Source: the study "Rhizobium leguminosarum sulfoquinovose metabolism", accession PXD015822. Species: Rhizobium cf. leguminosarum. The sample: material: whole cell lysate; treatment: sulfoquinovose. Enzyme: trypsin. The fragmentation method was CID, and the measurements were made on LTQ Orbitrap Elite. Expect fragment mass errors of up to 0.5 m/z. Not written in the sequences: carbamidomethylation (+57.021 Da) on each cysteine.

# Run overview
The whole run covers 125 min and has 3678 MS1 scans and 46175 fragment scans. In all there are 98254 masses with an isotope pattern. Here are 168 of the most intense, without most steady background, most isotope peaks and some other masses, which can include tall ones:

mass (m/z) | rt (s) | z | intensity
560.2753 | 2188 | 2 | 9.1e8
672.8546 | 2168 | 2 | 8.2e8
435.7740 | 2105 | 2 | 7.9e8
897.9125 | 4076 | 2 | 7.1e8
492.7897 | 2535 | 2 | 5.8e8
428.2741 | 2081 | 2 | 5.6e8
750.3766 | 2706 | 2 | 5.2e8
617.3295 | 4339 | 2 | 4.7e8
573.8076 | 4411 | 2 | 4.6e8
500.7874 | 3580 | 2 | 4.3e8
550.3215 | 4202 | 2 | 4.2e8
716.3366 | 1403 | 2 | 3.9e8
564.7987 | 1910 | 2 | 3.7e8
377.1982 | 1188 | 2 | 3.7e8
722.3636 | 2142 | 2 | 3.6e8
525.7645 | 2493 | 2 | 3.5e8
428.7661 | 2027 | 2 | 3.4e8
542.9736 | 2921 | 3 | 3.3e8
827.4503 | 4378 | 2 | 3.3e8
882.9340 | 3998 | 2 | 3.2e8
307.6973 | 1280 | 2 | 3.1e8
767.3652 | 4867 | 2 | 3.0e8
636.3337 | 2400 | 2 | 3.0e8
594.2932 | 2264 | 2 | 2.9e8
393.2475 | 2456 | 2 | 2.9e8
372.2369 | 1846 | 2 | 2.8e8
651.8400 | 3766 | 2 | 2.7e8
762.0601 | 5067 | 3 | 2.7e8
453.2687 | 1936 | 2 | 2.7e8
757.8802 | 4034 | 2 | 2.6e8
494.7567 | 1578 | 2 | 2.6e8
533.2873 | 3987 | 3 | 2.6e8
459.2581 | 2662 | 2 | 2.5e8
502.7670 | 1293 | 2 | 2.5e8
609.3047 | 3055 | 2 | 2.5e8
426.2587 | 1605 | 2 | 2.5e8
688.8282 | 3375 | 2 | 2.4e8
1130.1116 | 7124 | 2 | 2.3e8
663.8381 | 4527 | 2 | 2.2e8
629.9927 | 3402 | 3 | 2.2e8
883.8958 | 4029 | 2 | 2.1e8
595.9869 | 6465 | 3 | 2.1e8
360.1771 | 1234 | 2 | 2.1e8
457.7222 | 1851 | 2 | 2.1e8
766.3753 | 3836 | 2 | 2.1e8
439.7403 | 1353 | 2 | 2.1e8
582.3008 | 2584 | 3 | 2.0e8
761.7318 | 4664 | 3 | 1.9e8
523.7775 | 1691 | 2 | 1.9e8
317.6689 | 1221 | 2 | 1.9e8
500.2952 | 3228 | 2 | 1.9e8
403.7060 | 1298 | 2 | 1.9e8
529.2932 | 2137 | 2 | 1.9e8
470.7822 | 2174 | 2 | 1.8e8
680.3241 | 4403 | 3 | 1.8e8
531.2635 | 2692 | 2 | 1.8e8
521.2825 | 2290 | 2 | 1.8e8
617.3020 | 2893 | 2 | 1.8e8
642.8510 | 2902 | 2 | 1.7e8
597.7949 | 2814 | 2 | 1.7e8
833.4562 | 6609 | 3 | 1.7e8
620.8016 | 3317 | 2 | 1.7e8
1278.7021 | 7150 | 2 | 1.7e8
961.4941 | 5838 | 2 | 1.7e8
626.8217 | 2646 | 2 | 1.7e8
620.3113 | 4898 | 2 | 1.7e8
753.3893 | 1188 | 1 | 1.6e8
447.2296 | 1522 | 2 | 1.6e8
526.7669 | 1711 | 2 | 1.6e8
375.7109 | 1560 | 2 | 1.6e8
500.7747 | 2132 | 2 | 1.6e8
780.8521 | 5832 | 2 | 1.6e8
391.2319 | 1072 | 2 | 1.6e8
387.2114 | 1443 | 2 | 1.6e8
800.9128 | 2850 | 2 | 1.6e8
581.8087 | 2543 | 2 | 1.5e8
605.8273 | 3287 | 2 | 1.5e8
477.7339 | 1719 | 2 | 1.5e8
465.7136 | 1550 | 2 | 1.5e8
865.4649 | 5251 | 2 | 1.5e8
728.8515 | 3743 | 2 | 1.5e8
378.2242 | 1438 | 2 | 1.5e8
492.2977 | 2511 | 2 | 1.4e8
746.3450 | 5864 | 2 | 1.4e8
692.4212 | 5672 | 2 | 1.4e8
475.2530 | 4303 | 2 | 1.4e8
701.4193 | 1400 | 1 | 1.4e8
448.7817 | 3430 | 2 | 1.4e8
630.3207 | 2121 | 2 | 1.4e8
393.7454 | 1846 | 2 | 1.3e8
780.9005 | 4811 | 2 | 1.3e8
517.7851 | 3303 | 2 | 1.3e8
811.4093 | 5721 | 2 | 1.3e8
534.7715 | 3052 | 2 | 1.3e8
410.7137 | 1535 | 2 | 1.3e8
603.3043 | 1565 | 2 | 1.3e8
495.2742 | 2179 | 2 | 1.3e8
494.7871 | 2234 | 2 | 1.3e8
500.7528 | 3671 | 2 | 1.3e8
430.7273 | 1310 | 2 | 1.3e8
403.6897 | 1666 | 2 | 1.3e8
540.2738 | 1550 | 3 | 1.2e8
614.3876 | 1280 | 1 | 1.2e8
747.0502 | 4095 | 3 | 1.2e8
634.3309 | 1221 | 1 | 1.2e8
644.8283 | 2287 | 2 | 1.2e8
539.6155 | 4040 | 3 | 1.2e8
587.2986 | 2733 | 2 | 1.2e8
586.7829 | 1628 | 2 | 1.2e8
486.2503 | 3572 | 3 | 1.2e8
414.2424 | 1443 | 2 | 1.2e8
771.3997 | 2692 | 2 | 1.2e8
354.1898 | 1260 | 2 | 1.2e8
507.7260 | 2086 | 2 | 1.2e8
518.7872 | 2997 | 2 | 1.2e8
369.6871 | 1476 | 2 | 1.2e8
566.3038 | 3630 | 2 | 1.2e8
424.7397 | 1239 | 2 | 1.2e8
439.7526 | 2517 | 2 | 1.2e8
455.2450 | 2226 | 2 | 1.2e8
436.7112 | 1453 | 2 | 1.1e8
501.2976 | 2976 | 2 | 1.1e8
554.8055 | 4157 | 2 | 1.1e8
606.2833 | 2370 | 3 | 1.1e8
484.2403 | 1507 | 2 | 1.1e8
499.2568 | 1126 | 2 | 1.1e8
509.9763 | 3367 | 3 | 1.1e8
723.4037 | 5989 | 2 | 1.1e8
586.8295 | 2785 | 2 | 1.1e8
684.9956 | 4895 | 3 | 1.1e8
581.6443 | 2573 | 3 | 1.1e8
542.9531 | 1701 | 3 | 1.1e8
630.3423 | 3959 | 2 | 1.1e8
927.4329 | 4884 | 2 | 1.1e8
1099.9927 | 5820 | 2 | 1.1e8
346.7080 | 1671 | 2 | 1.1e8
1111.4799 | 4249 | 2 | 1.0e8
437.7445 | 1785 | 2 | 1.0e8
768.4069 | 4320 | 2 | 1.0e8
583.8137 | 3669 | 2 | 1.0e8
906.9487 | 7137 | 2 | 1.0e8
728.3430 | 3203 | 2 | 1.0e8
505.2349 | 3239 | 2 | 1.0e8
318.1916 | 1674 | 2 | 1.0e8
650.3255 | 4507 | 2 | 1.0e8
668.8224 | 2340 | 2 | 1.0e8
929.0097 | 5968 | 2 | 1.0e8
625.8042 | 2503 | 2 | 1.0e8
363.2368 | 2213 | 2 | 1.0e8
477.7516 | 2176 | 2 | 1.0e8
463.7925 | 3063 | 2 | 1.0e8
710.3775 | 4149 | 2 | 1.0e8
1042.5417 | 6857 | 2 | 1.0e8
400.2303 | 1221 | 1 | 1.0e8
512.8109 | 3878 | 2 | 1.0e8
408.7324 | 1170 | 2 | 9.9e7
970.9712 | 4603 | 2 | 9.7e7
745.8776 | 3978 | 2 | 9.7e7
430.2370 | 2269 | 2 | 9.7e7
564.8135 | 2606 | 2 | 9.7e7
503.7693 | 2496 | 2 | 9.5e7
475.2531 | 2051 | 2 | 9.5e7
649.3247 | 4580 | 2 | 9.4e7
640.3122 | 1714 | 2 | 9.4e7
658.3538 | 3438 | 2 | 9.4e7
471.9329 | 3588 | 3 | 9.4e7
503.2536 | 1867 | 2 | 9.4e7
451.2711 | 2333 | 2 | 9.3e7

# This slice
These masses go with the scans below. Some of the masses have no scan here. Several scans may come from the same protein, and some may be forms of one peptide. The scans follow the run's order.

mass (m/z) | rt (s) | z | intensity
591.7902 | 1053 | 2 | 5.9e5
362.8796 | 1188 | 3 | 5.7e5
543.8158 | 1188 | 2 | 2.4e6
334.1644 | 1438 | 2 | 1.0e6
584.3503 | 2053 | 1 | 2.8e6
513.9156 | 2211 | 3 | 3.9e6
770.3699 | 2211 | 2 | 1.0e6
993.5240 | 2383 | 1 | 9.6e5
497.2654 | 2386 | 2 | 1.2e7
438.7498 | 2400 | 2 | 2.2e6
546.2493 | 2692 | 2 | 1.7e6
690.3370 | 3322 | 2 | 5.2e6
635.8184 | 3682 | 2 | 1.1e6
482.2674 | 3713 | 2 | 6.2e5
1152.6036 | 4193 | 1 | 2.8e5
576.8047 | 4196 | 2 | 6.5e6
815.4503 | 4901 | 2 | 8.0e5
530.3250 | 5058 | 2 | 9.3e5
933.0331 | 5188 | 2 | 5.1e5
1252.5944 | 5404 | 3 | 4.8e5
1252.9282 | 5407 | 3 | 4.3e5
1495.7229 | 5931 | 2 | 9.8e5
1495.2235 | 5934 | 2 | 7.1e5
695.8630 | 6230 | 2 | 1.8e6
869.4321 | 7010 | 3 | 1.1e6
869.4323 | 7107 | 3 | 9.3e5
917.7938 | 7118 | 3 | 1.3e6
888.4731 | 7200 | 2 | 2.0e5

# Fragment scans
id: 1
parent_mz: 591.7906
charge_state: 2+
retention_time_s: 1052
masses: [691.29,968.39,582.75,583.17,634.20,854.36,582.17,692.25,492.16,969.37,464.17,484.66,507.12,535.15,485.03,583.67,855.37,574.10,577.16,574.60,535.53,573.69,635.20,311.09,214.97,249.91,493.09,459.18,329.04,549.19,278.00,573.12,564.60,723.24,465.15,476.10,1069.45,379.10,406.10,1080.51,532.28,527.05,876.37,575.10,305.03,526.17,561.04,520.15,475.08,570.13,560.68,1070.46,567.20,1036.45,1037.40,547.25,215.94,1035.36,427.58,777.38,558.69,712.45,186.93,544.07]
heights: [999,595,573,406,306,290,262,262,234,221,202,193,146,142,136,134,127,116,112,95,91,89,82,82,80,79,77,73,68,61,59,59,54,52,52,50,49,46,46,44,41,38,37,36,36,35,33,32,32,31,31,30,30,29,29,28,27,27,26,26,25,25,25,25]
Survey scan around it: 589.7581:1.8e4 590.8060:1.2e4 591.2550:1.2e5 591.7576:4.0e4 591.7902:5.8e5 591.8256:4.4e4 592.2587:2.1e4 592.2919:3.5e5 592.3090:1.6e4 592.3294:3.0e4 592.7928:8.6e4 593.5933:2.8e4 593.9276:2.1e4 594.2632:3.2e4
Match: ITNYGGGNTSAK [99%]
Labelled peaks:
691.29 y8
968.39 y10
582.75 precursor-H2O^2+
634.20 y7
854.36 y9
692.25 y8 iso1
492.16 b4
969.37 y10 iso1
464.17 a4
484.66 y10^2+
535.15 y11^2+
855.37 y9 iso1
577.16 y6
635.20 y7 iso1
311.09 b3-H2O
214.97 b2
493.09 b4 iso1
329.04 b3
549.19 b5
1069.45 y11
406.10 y4
532.28 b5-NH3
305.03 y3
520.15 y5
475.08 b4-NH3
1070.46 y11 iso1
1036.45 b11
427.58 y9^2+
777.38 b8

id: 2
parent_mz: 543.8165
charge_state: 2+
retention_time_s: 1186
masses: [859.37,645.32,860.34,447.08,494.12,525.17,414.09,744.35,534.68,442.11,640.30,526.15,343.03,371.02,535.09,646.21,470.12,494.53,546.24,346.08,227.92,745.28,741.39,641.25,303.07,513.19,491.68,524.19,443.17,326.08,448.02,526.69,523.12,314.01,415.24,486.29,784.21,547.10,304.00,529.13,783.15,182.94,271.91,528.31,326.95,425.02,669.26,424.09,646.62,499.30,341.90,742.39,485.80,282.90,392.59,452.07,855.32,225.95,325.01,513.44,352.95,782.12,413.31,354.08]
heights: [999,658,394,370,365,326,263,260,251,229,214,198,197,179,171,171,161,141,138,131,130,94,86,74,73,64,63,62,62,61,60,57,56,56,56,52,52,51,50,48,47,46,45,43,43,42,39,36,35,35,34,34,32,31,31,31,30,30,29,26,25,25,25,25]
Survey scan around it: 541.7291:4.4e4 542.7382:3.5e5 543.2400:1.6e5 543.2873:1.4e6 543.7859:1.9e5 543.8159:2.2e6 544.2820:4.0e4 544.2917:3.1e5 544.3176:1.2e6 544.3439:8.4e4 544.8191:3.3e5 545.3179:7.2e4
Match: VKDVVVTGNR [99%]
Labelled peaks:
859.37 y8
645.32 y6
860.34 y8 iso1
447.08 y4
494.12 y9^2+
414.09 a4
744.35 y7
534.68 precursor-H2O^2+
442.11 b4
640.30 b6
343.03 b3
646.21 y6 iso1
546.24 y5
346.08 y3
745.28 y7 iso1
741.39 b7
641.25 b6 iso1
524.19 b5-NH3
443.17 b4 iso1
326.08 b3-NH3
448.02 y4 iso1
547.10 y5 iso1
424.09 b4-H2O
742.39 b7 iso1
325.01 b3-H2O

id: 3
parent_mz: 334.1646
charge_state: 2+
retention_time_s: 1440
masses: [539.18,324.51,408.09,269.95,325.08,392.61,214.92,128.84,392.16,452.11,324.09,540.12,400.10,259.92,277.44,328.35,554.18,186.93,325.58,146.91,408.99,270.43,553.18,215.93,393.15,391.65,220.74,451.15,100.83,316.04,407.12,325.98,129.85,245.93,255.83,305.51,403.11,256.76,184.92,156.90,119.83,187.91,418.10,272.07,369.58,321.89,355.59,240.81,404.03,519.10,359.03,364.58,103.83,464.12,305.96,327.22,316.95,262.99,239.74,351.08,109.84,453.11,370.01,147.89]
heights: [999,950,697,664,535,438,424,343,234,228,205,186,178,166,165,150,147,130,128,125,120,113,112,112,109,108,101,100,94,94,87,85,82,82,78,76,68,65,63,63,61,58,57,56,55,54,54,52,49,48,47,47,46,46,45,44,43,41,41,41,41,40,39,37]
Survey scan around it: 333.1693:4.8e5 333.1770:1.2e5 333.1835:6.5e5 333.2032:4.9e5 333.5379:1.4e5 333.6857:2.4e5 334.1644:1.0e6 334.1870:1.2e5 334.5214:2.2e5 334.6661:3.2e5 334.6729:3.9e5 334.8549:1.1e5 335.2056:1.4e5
Match: GAMGFGK [80%]
Labelled peaks:
539.18 y5
408.09 y4
269.95 y5^2+
325.08 precursor-H2O^2+
128.84 b2
540.12 y5 iso1
259.92 b3
186.93 y2-NH3
146.91 y1
408.99 y4 iso1
100.83 a2
119.83 imm. F
103.83 imm. M
464.12 b5
351.08 y3

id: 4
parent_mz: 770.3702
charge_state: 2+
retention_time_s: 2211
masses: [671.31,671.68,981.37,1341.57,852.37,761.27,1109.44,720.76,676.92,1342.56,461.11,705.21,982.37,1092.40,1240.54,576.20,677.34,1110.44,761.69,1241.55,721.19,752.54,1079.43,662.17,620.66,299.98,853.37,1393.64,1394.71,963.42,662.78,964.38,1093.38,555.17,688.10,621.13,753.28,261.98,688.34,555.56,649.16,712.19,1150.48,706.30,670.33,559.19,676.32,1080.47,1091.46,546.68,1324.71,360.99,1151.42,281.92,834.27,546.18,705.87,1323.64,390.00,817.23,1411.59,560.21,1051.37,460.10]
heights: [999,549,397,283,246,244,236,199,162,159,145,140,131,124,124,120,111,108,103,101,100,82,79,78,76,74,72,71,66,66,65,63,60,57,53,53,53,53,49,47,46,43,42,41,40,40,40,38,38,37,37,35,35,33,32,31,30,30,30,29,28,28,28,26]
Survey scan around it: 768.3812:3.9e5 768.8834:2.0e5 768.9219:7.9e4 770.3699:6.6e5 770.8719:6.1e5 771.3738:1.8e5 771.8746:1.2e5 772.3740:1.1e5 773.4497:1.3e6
Match: VVTMQEFEDAKDK [99%]
Labelled peaks:
671.31 y11^2+
981.37 y8
1341.57 y11
852.37 y7
761.27 precursor-H2O^2+
1109.44 y9
720.76 y12^2+
1342.56 y11 iso1
461.11 y4
705.21 y6
982.37 y8 iso1
1092.40 y9-NH3
1240.54 y10
576.20 y5
1110.44 y9 iso1
1241.55 y10 iso1
1079.43 b9
853.37 y7 iso1
1393.64 b12
1394.71 b12 iso1
963.42 y8-H2O
1093.38 y9-NH3 iso1
555.17 y9^2+
261.98 y2
1150.48 b10
670.33 b6-H2O
1080.47 b9 iso1
1091.46 y9-H2O
1151.42 b10 iso1
834.27 y7-H2O
1323.64 y11-H2O
1051.37 a9

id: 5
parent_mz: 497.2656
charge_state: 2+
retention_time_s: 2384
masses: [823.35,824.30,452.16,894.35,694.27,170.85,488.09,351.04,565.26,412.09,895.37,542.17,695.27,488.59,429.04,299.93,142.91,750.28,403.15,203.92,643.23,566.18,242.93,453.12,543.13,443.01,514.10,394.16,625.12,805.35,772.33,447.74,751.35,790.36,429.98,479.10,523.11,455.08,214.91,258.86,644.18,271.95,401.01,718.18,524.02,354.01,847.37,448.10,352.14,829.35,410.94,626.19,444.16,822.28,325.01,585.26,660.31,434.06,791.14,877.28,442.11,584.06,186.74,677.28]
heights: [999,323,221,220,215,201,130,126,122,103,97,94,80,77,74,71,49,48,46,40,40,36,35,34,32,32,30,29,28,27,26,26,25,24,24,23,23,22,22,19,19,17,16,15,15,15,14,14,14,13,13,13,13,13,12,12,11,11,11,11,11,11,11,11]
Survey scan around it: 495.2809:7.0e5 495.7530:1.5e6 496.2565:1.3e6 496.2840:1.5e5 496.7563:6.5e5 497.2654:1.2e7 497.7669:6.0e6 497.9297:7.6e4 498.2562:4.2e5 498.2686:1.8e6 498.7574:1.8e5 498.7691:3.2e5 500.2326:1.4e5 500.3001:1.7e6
Match: VAEELTFGK [99%]
Labelled peaks:
823.35 y7
824.30 y7 iso1
452.16 y4
894.35 y8
694.27 y6
170.85 b2
488.09 precursor-H2O^2+
351.04 y3
565.26 y5
412.09 y7^2+ or b4-NH3
895.37 y8 iso1
542.17 b5
695.27 y6 iso1
429.04 b4
299.93 b3
203.92 y2
643.23 b6
566.18 y5 iso1
453.12 y4 iso1
543.13 b5 iso1
805.35 y7-H2O
772.33 b7-H2O
447.74 y8^2+
790.36 b7
429.98 b4 iso1
644.18 b6 iso1
352.14 y3 iso1

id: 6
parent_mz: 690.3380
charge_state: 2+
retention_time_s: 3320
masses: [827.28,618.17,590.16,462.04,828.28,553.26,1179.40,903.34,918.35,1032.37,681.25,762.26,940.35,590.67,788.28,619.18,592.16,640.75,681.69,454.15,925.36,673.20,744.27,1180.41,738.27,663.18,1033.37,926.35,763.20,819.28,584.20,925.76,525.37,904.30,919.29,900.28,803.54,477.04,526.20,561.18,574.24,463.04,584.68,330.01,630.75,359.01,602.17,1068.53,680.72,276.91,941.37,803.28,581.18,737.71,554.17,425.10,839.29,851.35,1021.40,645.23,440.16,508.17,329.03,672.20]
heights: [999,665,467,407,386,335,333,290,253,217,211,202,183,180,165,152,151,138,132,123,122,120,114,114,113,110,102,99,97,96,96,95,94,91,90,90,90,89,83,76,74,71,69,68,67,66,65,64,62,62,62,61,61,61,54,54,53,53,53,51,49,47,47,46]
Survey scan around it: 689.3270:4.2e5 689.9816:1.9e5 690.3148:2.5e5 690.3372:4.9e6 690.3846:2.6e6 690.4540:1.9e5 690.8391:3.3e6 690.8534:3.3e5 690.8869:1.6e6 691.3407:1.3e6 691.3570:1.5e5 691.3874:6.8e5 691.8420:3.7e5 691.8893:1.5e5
Match: VTFEDVAGVDEAK [99%]
Labelled peaks:
618.17 y6
590.16 y11^2+
462.04 y4
1179.40 y11
903.34 y9
918.35 b9
1032.37 y10
681.25 precursor-H2O^2+
762.26 b7
788.28 y8
619.18 y6 iso1
592.16 b5
640.75 y12^2+
673.20 b6-H2O
744.27 b7-H2O
1180.41 y11 iso1
663.18 a6
763.20 b7 iso1
819.28 b8
904.30 y9 iso1
919.29 b9 iso1
900.28 b9-H2O
477.04 b4
561.18 y5
574.24 b5-H2O
463.04 y4 iso1
581.18 y11-H2O^2+
329.03 y3-H2O
672.20 y7-NH3

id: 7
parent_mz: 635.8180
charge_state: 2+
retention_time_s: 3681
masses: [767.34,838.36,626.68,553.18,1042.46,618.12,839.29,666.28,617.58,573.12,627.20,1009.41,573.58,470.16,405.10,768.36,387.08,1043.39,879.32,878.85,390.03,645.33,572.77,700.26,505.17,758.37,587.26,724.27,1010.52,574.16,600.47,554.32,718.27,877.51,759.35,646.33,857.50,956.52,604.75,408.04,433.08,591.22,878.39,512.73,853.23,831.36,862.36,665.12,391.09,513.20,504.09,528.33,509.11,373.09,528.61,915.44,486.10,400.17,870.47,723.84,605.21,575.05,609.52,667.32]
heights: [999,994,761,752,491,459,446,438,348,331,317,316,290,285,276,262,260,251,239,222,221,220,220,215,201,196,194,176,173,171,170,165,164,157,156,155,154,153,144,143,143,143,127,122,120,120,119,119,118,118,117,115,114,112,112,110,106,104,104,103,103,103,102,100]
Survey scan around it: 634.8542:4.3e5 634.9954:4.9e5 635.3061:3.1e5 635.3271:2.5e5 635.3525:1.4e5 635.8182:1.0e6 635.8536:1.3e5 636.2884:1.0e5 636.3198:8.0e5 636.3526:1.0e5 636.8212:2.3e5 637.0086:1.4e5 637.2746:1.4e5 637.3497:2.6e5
Match: LDGFATLYQDK [99%]
Labelled peaks:
767.34 y6
838.36 y7
626.68 precursor-H2O^2+
553.18 y4
1042.46 y9
839.29 y7 iso1
666.28 y5
1009.41 b9
768.36 y6 iso1
1043.39 y9 iso1
390.03 y3
700.26 b7-H2O
587.26 b6-H2O
1010.52 b9 iso1
554.32 y4 iso1
718.27 b7
433.08 b4
504.09 b5
373.09 y3-NH3
605.21 b6
667.32 y5 iso1

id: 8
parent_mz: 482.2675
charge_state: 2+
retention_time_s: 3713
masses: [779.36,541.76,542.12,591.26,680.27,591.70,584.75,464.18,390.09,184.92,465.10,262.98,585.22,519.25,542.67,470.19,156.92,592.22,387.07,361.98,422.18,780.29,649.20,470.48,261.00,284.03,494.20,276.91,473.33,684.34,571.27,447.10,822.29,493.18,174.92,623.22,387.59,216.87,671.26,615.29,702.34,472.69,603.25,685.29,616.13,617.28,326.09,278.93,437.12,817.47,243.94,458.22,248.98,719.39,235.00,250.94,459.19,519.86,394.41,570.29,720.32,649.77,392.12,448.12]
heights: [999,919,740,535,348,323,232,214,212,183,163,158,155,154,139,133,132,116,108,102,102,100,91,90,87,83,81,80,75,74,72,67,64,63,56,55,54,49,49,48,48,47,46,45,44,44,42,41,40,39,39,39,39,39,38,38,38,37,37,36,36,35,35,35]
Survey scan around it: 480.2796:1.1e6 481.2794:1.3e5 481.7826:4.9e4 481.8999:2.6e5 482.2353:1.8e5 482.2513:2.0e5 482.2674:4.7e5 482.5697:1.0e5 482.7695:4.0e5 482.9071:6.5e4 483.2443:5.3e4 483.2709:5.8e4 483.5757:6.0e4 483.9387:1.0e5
Match: AIVWFAEK [90%]
Labelled peaks:
779.36 y6
680.27 y5
390.09 y6^2+
184.92 b2
470.19 b4
780.29 y6 iso1
284.03 b3
494.20 y4
617.28 b5
817.47 b7

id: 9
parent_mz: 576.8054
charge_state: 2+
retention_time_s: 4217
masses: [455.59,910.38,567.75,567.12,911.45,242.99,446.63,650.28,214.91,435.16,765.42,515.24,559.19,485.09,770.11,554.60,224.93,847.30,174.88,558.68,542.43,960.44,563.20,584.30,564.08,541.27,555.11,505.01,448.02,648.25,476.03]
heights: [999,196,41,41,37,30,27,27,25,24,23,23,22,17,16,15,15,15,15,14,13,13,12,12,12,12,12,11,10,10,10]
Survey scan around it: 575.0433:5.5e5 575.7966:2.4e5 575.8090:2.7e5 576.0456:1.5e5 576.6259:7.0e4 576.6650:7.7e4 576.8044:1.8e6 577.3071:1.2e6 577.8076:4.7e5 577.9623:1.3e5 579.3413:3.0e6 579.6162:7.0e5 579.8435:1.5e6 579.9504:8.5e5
Match: EIPYSQFLR [99%]
Labelled peaks:
455.59 y7^2+
910.38 y7
567.75 precursor-H2O^2+
911.45 y7 iso1
242.99 b2
446.63 y7-H2O^2+
650.28 y5
214.91 a2
435.16 y3
847.30 b7-H2O

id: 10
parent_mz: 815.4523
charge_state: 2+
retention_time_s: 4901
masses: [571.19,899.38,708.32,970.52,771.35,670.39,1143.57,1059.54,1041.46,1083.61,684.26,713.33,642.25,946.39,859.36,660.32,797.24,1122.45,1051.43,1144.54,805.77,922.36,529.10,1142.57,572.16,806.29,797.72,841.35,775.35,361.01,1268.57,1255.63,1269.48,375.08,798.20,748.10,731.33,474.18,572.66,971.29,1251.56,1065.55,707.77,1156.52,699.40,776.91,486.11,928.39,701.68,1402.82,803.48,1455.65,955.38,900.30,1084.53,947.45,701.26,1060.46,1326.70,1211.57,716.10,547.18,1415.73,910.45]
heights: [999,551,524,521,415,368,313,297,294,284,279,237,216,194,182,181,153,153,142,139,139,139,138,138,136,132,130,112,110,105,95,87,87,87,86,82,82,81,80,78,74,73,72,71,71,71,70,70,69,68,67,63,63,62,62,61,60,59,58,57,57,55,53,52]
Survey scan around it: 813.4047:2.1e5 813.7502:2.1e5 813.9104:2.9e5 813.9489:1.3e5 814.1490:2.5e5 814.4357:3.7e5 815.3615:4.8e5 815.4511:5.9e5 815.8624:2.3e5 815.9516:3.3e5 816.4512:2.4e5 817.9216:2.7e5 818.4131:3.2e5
Match: TIFGGALAQSLPVAER [99%]
Labelled peaks:
571.19 y5
899.38 y8
708.32 y14^2+
970.52 y9
771.35 y7
1059.54 b11
1041.46 b11-H2O
1083.61 y10
684.26 y6
713.33 b8-H2O
642.25 b7-H2O
946.39 b10
859.36 b9
660.32 b7
529.10 b6-H2O
572.16 y5 iso1
806.29 precursor-H2O^2+
841.35 b9-H2O
1268.57 y13
1255.63 b13
1269.48 y13 iso1
375.08 y3
731.33 b8
474.18 y4
1251.56 y13-NH3
1065.55 y10-H2O
1156.52 b12
699.40 y14-H2O^2+
928.39 b10-H2O
1455.65 b15
900.30 y8 iso1
1084.53 y10 iso1
947.45 b10 iso1
1060.46 b11 iso1
1326.70 b14
1211.57 y12
547.18 b6
1415.73 y14

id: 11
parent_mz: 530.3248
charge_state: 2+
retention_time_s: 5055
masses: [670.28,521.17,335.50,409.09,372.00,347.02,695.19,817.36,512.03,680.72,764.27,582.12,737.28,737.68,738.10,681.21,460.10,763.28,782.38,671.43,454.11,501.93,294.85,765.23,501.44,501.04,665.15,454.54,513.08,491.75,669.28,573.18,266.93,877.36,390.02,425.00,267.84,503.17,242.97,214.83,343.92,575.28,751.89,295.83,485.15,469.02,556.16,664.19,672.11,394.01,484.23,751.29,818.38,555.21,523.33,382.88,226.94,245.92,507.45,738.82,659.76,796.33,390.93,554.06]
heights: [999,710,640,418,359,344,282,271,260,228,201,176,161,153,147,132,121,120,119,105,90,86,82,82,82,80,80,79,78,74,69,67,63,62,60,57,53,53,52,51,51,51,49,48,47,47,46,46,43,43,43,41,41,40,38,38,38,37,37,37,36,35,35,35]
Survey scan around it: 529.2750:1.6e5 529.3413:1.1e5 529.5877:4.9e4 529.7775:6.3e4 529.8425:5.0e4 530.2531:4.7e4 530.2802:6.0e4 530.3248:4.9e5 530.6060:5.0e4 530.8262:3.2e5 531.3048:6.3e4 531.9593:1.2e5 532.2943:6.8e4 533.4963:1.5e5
Match: EIFPLLTVK [98%]
Labelled peaks:
670.28 y6
521.17 precursor-H2O^2+
335.50 y6^2+
409.09 y7^2+
372.00 b3-H2O
347.02 y3
695.19 b6-H2O
817.36 y7
582.12 b5-H2O
460.10 y4
671.43 y6 iso1
573.18 y5
390.02 b3
242.97 b2
469.02 b4-H2O
556.16 y5-NH3
818.38 y7 iso1
555.21 y5-H2O
245.92 y2
796.33 b7-H2O

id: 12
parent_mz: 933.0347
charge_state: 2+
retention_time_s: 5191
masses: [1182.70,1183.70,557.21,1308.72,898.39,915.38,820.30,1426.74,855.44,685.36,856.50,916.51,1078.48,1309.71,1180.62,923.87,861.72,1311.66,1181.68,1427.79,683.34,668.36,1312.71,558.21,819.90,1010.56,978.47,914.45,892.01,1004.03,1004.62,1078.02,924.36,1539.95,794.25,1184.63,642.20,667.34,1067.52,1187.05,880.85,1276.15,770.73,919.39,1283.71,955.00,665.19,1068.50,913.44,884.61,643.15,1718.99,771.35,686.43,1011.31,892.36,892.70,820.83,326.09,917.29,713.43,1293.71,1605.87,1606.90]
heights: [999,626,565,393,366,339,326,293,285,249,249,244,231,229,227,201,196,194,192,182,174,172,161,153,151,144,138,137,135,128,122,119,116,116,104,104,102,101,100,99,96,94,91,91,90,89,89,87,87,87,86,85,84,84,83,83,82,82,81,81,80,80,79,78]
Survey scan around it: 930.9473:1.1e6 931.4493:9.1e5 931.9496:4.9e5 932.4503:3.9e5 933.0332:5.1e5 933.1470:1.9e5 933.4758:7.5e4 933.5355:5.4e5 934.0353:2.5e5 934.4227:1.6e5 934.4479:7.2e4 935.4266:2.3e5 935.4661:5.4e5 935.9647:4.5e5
Match: ILVLDEPTEGIQPSIIK [99%]
Labelled peaks:
1182.70 y11
1183.70 y11 iso1
557.21 y5
1308.72 b12
820.30 y15^2+
1426.74 y13
855.44 y8
685.36 y6
1309.71 b12 iso1
1180.62 b11
923.87 precursor-H2O^2+
1311.66 y12
1181.68 b11 iso1
1427.79 y13 iso1
683.34 b6
668.36 y6-NH3
1312.71 y12 iso1
558.21 y5 iso1
1010.56 b9
667.34 y6-H2O
1067.52 b10
1718.99 b16
686.43 y6 iso1
326.09 b3
1605.87 b15
1606.90 b15 iso1

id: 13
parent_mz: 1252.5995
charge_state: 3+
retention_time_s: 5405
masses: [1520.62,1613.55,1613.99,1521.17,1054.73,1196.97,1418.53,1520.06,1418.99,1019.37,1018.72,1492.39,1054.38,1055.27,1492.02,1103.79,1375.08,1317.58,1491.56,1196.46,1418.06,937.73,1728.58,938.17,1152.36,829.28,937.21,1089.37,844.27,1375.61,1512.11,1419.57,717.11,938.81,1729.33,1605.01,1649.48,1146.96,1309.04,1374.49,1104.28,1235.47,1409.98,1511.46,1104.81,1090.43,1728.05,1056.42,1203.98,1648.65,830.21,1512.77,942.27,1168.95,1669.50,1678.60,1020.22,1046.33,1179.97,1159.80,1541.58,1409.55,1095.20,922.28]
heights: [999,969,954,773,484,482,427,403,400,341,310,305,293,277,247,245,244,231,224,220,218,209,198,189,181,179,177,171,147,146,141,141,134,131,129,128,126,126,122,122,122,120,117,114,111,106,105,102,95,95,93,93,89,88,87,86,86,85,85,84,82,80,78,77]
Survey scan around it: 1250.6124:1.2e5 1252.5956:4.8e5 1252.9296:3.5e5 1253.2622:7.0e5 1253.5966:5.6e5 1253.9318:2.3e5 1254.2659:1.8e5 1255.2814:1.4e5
Match: AMVTQWGFSDQLGQVAYGENQQEVFLGHSVSQSK [99%]
Labelled peaks:
1520.62 y28^2+
1613.55 y29^2+
1054.73 y19^2+
1196.97 y22^2+
1418.53 y26^2+
1019.37 y18^2+
1492.02 y27^2+
1375.08 y25^2+
1317.58 y12 or y24^2+
937.73 y17^2+
1152.36 y31^3+
829.28 y8
1089.37 y10
1104.28 y20^2+
1090.43 y10 iso1
1728.05 y31^2+
1648.65 b15
830.21 y8 iso1
942.27 b17^2+ or y9
1095.20 y20-H2O^2+

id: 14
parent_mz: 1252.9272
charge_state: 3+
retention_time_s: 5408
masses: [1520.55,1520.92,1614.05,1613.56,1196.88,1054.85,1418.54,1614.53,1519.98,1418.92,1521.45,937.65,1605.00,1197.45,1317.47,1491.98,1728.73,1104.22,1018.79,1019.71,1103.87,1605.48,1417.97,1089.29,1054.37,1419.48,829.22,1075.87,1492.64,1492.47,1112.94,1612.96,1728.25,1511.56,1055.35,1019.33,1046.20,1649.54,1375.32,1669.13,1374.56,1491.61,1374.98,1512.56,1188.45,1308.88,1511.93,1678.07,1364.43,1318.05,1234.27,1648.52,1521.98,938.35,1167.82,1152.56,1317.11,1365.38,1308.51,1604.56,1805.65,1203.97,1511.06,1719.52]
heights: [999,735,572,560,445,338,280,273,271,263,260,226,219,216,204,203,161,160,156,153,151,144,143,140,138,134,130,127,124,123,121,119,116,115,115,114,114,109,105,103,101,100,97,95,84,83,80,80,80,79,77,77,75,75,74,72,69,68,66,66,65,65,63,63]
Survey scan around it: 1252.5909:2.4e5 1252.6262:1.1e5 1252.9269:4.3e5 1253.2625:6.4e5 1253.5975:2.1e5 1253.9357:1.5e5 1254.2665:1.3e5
Match: AMVTQWGFSDQLGQVAYGENQQEVFLGHSVSQSK via the M+1 peak [60%]; alternatively AMVTQ(deam)WGFSDQLGQVAYGENQQEVFLGHSVSQSK [5%]; alternatively AMVTQWGFSDQLGQVAYGEN(deam)QQEVFLGHSVSQSK [5%]
Labelled peaks (first sequence):
1520.55 y28^2+
1613.56 y29^2+
1196.88 y22^2+
1054.85 y19^2+
1418.54 y26^2+
937.65 y17^2+
1491.98 y27^2+
1104.22 y20^2+
829.22 y8
1492.64 b27^2+
1728.25 y31^2+
1019.33 y18^2+
1374.56 y25^2+
1188.45 y11
1364.43 b12
1152.56 y31^3+
1317.11 y24^2+
1365.38 b12 iso1
1805.65 b33^2+

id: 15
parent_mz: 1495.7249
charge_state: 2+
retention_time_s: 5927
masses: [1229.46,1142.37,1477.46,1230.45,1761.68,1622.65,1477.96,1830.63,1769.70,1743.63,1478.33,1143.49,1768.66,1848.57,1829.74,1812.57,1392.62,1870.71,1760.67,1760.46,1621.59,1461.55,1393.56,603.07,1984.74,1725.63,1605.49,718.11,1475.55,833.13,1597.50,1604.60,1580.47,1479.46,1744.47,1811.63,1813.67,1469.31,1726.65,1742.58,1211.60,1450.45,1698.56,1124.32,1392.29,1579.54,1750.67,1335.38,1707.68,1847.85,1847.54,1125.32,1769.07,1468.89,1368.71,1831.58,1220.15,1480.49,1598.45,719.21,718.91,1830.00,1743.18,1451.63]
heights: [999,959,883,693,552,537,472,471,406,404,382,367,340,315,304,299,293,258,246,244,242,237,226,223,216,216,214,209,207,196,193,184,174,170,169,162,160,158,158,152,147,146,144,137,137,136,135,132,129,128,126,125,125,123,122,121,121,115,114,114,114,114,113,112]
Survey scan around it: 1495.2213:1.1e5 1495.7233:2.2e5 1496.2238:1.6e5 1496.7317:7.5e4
Match: LTGTYLENNNTFQTYSPVIDDSLLDR via the M+1 peak [65%]; alternatively LTGTYLENNNTFQ(deam)TYSPVIDDSLLDR [20%]
Labelled peaks (first sequence):
1229.46 y11
1142.37 y10
1230.45 y11 iso1
1830.63 b16-NH3
1743.63 b15-NH3
1143.49 y10 iso1
1768.66 y15
1829.74 b16-H2O
1392.62 y12
1760.67 b15
1621.59 y14
1393.56 y12 iso1
603.07 y5
1605.49 y14-NH3 iso1
718.11 y6
1475.55 y13-H2O
833.13 y7
1597.50 b14
1604.60 y14-NH3
1580.47 b14-NH3
1744.47 b15-NH3 iso1
1742.58 b15-H2O
1124.32 y10-H2O
1579.54 b14-H2O
1750.67 y15-H2O
1847.54 b16
1831.58 b16-NH3 iso1
1598.45 b14 iso1
718.91 y6 iso1

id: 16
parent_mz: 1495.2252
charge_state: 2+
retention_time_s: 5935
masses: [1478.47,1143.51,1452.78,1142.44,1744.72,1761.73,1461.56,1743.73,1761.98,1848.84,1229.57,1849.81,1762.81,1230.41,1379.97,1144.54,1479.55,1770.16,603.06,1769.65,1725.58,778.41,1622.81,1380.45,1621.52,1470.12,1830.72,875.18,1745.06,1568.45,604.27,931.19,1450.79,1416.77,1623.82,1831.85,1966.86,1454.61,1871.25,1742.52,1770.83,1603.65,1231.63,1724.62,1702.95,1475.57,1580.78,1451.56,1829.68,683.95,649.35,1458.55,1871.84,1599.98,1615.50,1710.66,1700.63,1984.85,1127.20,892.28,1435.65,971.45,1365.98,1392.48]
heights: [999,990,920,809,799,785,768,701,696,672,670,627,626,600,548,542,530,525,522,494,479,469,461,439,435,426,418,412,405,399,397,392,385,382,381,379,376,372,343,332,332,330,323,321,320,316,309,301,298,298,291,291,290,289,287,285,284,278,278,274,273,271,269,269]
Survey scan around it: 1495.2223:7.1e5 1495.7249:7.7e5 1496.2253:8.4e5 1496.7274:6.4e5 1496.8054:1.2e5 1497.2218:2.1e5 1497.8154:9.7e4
Match: LTGTYLENNNTFQTYSPVIDDSLLDR [90%]
Labelled peaks:
1142.44 y10
1229.57 y11
1230.41 y11 iso1
603.06 y5
778.41 b7
1621.52 y14
875.18 b8-NH3
1829.68 b16-H2O
649.35 b6
892.28 b8
1392.48 y12

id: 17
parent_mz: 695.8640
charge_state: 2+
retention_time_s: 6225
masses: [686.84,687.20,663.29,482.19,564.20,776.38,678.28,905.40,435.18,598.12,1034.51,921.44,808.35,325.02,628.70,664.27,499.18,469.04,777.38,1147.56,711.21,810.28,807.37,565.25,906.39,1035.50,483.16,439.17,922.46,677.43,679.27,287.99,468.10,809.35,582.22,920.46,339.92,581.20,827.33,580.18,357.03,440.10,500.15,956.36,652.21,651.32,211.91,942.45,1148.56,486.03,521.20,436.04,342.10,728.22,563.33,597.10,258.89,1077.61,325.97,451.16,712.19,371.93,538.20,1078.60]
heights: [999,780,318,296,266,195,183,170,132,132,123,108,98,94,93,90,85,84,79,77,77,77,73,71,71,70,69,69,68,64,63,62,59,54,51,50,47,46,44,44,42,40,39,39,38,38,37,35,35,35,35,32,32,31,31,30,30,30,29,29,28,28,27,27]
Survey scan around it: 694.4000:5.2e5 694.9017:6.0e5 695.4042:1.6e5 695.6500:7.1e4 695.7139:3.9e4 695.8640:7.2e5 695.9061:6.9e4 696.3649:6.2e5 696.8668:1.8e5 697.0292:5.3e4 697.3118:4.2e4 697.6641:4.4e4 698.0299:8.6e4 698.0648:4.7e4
Match: QDLEEIVEFLR [99%]
Labelled peaks:
686.84 precursor-H2O^2+
663.29 y5
564.20 y4
776.38 y6
905.40 y7
435.18 y3
598.12 b5-NH3
1034.51 y8
664.27 y5 iso1
469.04 b4-NH3
777.38 y6 iso1
1147.56 y9
711.21 b6-NH3
810.28 b7-NH3
565.25 y4 iso1
906.39 y7 iso1
1035.50 y8 iso1
287.99 y2
468.10 b4-H2O
827.33 b7
357.03 b3
956.36 b8
1148.56 y9 iso1
436.04 y3 iso1
728.22 b6
597.10 b5-H2O
712.19 b6-NH3 iso1

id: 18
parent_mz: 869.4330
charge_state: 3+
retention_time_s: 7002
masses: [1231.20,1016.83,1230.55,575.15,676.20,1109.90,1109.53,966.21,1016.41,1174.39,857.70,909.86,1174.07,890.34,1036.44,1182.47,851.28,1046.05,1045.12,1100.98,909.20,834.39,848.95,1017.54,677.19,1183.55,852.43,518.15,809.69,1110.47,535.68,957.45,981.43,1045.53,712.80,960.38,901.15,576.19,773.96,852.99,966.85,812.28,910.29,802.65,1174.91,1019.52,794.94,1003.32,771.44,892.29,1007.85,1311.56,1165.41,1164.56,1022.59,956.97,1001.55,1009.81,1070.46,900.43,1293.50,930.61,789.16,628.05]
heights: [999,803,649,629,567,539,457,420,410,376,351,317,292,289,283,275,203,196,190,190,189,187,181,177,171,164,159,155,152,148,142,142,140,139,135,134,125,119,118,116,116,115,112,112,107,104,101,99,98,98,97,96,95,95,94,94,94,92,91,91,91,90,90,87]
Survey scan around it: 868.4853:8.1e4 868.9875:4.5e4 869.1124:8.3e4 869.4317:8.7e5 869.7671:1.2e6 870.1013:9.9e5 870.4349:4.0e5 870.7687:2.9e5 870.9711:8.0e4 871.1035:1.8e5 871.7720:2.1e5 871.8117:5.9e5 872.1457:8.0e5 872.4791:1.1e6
Match: HDEFVALAEGLLEYETLTGEEIK [99%]
Labelled peaks:
1016.83 b18^2+
1230.55 b22^2+
575.15 y5
676.20 y6
1109.90 b20^2+
966.21 b17^2+
1174.39 b21^2+
909.86 b16^2+
890.34 y8
1182.47 y10 or b11
1045.12 b19^2+
677.19 y6 iso1
518.15 y4
712.80 y12^2+ or b13^2+
576.19 y5 iso1
812.28 b7
1019.52 y9
1311.56 y11
956.97 b17-H2O^2+
900.43 b16-H2O^2+

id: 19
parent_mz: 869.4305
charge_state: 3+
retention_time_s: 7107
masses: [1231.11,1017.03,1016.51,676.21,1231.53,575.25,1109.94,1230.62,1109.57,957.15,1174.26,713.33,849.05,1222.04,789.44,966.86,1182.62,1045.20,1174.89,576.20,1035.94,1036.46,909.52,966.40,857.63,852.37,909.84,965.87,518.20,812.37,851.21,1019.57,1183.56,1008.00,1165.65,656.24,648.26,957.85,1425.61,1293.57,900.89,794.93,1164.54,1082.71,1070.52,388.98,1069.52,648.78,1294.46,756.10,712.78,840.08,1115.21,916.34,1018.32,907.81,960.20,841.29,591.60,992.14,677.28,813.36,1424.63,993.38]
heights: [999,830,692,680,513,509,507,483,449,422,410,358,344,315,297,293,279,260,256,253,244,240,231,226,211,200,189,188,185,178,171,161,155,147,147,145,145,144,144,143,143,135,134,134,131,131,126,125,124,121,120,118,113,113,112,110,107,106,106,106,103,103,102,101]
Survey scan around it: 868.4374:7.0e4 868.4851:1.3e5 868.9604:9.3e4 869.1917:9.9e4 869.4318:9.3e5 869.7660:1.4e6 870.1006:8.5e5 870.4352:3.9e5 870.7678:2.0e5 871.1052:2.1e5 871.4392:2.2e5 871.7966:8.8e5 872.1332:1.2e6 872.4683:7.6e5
The same precursor as scan 18, but 2 min later. Recurring here: that scan's b19^2+, b20^2+, b21^2+, b22^2+, y4, y5, y6 and y9.
Match: HDEFVALAEGLLEYETLTGEEIK [99%]
Labelled peaks:
1016.51 b18^2+
676.21 y6
575.25 y5
1109.94 b20^2+
1230.62 b22^2+
957.15 b17-H2O^2+
1174.26 b21^2+
789.44 y7
1182.62 y10 or b11
1045.20 b19^2+
576.20 y5 iso1
909.52 b16^2+
965.87 b17^2+
518.20 y4
812.37 b7
1019.57 y9
656.24 y11^2+
648.26 b12^2+
1164.54 y10-H2O or b11-H2O
1069.52 b10
712.78 y12^2+ or b13^2+
677.28 y6 iso1
813.36 b7 iso1
1424.63 y12 or b13

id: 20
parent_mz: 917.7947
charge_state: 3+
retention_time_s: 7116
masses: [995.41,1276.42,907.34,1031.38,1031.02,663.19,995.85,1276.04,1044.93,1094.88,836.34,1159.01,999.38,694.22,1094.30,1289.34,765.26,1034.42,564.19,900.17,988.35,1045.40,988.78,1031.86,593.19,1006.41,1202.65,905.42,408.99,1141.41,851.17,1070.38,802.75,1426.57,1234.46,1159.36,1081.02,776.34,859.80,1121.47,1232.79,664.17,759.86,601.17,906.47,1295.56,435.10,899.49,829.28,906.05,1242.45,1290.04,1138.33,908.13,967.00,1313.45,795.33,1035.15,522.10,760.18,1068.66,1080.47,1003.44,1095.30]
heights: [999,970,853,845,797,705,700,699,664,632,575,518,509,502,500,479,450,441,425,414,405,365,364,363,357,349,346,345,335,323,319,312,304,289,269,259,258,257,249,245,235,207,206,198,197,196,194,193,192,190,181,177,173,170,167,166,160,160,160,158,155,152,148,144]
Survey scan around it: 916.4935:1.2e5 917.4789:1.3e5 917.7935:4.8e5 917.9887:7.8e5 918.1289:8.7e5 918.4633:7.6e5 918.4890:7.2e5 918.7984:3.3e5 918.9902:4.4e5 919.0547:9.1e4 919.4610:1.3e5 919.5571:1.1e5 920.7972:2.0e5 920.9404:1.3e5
Relative to scan 17, this peptide measures about 1360.65 Da heavier. The peaks in common include scan 17's y3, y4, y5, y6, y7 and y8.
Match: VTFEDVAGVDEAKQDLEEIVEFLR [99%]
Labelled peaks:
995.41 y17^2+
1276.42 y22^2+
1031.38 y18^2+
663.19 y5
1044.93 b19^2+
1094.88 b20^2+
1159.01 b21^2+
1289.34 b23^2+
1034.42 y8
564.19 y4
988.35 b18^2+
1202.65 y21^2+
905.42 y7
802.75 b15^2+
1081.02 y19^2+
776.34 y6
859.80 y14^2+ or b16^2+
1232.79 b22^2+
664.17 y5 iso1
759.86 y12^2+
435.10 y3
1138.33 y20^2+
967.00 y16^2+
795.33 y13^2+

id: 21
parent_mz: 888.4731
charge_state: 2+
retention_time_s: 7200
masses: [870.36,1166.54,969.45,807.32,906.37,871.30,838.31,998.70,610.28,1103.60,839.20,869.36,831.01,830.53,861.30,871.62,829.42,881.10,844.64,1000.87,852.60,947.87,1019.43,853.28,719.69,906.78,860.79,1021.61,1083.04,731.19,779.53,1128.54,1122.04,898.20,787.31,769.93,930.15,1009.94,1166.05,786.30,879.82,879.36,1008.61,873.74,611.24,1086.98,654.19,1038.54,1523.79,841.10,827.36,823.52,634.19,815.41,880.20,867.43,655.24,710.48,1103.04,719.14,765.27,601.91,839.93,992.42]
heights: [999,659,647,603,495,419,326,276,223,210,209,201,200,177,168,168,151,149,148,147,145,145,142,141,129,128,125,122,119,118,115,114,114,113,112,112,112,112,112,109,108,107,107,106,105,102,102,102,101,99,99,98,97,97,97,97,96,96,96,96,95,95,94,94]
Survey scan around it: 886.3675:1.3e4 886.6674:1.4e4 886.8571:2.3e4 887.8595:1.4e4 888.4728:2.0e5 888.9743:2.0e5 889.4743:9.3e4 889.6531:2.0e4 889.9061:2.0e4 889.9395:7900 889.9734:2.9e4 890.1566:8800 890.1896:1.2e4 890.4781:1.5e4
Match: DANPVIFLVPGVGMLSF [85%]
Labelled peaks:
870.36 b8
1166.54 y11
969.45 b9
807.32 y8
906.37 y9
871.30 b8 iso1
610.28 b6
1019.43 y10
879.36 precursor-H2O^2+
611.24 b6 iso1
1038.54 a10
1523.79 b15

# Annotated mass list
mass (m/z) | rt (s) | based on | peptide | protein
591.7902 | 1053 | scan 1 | ITNYGGGNTSAK | Bifunctional rhamnulose-1-phosphate aldolase/short-chain dehydrogenase (A0AAJ1ECE9)
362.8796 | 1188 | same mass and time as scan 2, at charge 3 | VKDVVVTGNR | ftsH
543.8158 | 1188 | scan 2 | VKDVVVTGNR | ftsH
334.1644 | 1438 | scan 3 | GAMGFGK (uncertain) | ftsH, if the peptide is right
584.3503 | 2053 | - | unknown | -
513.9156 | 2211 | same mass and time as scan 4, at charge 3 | VVTMQEFEDAKDK | ftsH
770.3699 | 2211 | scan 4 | VVTMQEFEDAKDK | ftsH
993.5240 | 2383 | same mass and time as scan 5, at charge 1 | VAEELTFGK | ftsH
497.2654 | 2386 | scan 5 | VAEELTFGK | ftsH
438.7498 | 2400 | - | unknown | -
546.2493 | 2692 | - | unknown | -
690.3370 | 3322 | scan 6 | VTFEDVAGVDEAK | ftsH
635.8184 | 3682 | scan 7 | LDGFATLYQDK | Bifunctional rhamnulose-1-phosphate aldolase/short-chain dehydrogenase (A0AAJ1ECE9)
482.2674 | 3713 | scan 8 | AIVWFAEK | Bifunctional rhamnulose-1-phosphate aldolase/short-chain dehydrogenase (A0AAJ1ECE9)
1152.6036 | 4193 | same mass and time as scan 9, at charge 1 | EIPYSQFLR | ftsH
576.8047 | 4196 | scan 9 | EIPYSQFLR | ftsH
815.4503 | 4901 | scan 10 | TIFGGALAQSLPVAER | Bifunctional rhamnulose-1-phosphate aldolase/short-chain dehydrogenase (A0AAJ1ECE9)
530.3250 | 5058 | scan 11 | EIFPLLTVK | Urea ABC transporter ATP-binding subunit UrtE (A0A1L3Z452)
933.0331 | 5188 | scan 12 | ILVLDEPTEGIQPSIIK | Urea ABC transporter ATP-binding subunit UrtE (A0A1L3Z452)
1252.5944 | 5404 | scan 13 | AMVTQWGFSDQLGQVAYGENQQEVFLGHSVSQSK | ftsH
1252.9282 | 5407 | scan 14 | AMVTQWGFSDQLGQVAYGENQQEVFLGHSVSQSK via the M+1 peak (uncertain) | ftsH, if the peptide is right
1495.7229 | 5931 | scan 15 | LTGTYLENNNTFQTYSPVIDDSLLDR via the M+1 peak (uncertain) | ftsH
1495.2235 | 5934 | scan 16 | LTGTYLENNNTFQTYSPVIDDSLLDR | ftsH
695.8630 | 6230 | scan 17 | QDLEEIVEFLR | ftsH
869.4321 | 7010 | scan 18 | HDEFVALAEGLLEYETLTGEEIK | ftsH
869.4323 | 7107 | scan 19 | HDEFVALAEGLLEYETLTGEEIK | ftsH
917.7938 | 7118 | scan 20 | VTFEDVAGVDEAKQDLEEIVEFLR | ftsH
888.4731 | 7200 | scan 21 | DANPVIFLVPGVGMLSF | Bifunctional rhamnulose-1-phosphate aldolase/short-chain dehydrogenase (A0AAJ1ECE9)

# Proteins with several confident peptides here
- Scans 1, 7, 8, 10 and 21: 5 peptides of Bifunctional rhamnulose-1-phosphate aldolase/short-chain dehydrogenase (HFO42_08235, A0AAJ1ECE9, Rhizobium leguminosarum). These scans cover residues 39-50, 79-89, 223-230, 235-250 and 358-374 of its 698 residues.
- Scans 2, 4, 5, 6, 9, 13, 15, 16, 17, 18, 19 and 20: 10 peptides of ATP-dependent zinc metalloprotease FtsH (ftsH, A0A7Y2W3S5, Rhizobium laguerreae). These scans cover residues 36-44, 51-86, 155-178, 385-397, 480-488, 508-541 and 574-596 of its 643 residues. Scans 3 and 14 may belong here too.
- Scans 11 and 12: 2 peptides of Urea ABC transporter ATP-binding subunit UrtE (BMW22_01310, A0A1L3Z452, Rhizobium leguminosarum). These scans cover residues 86-94 and 153-169 of its 231 residues.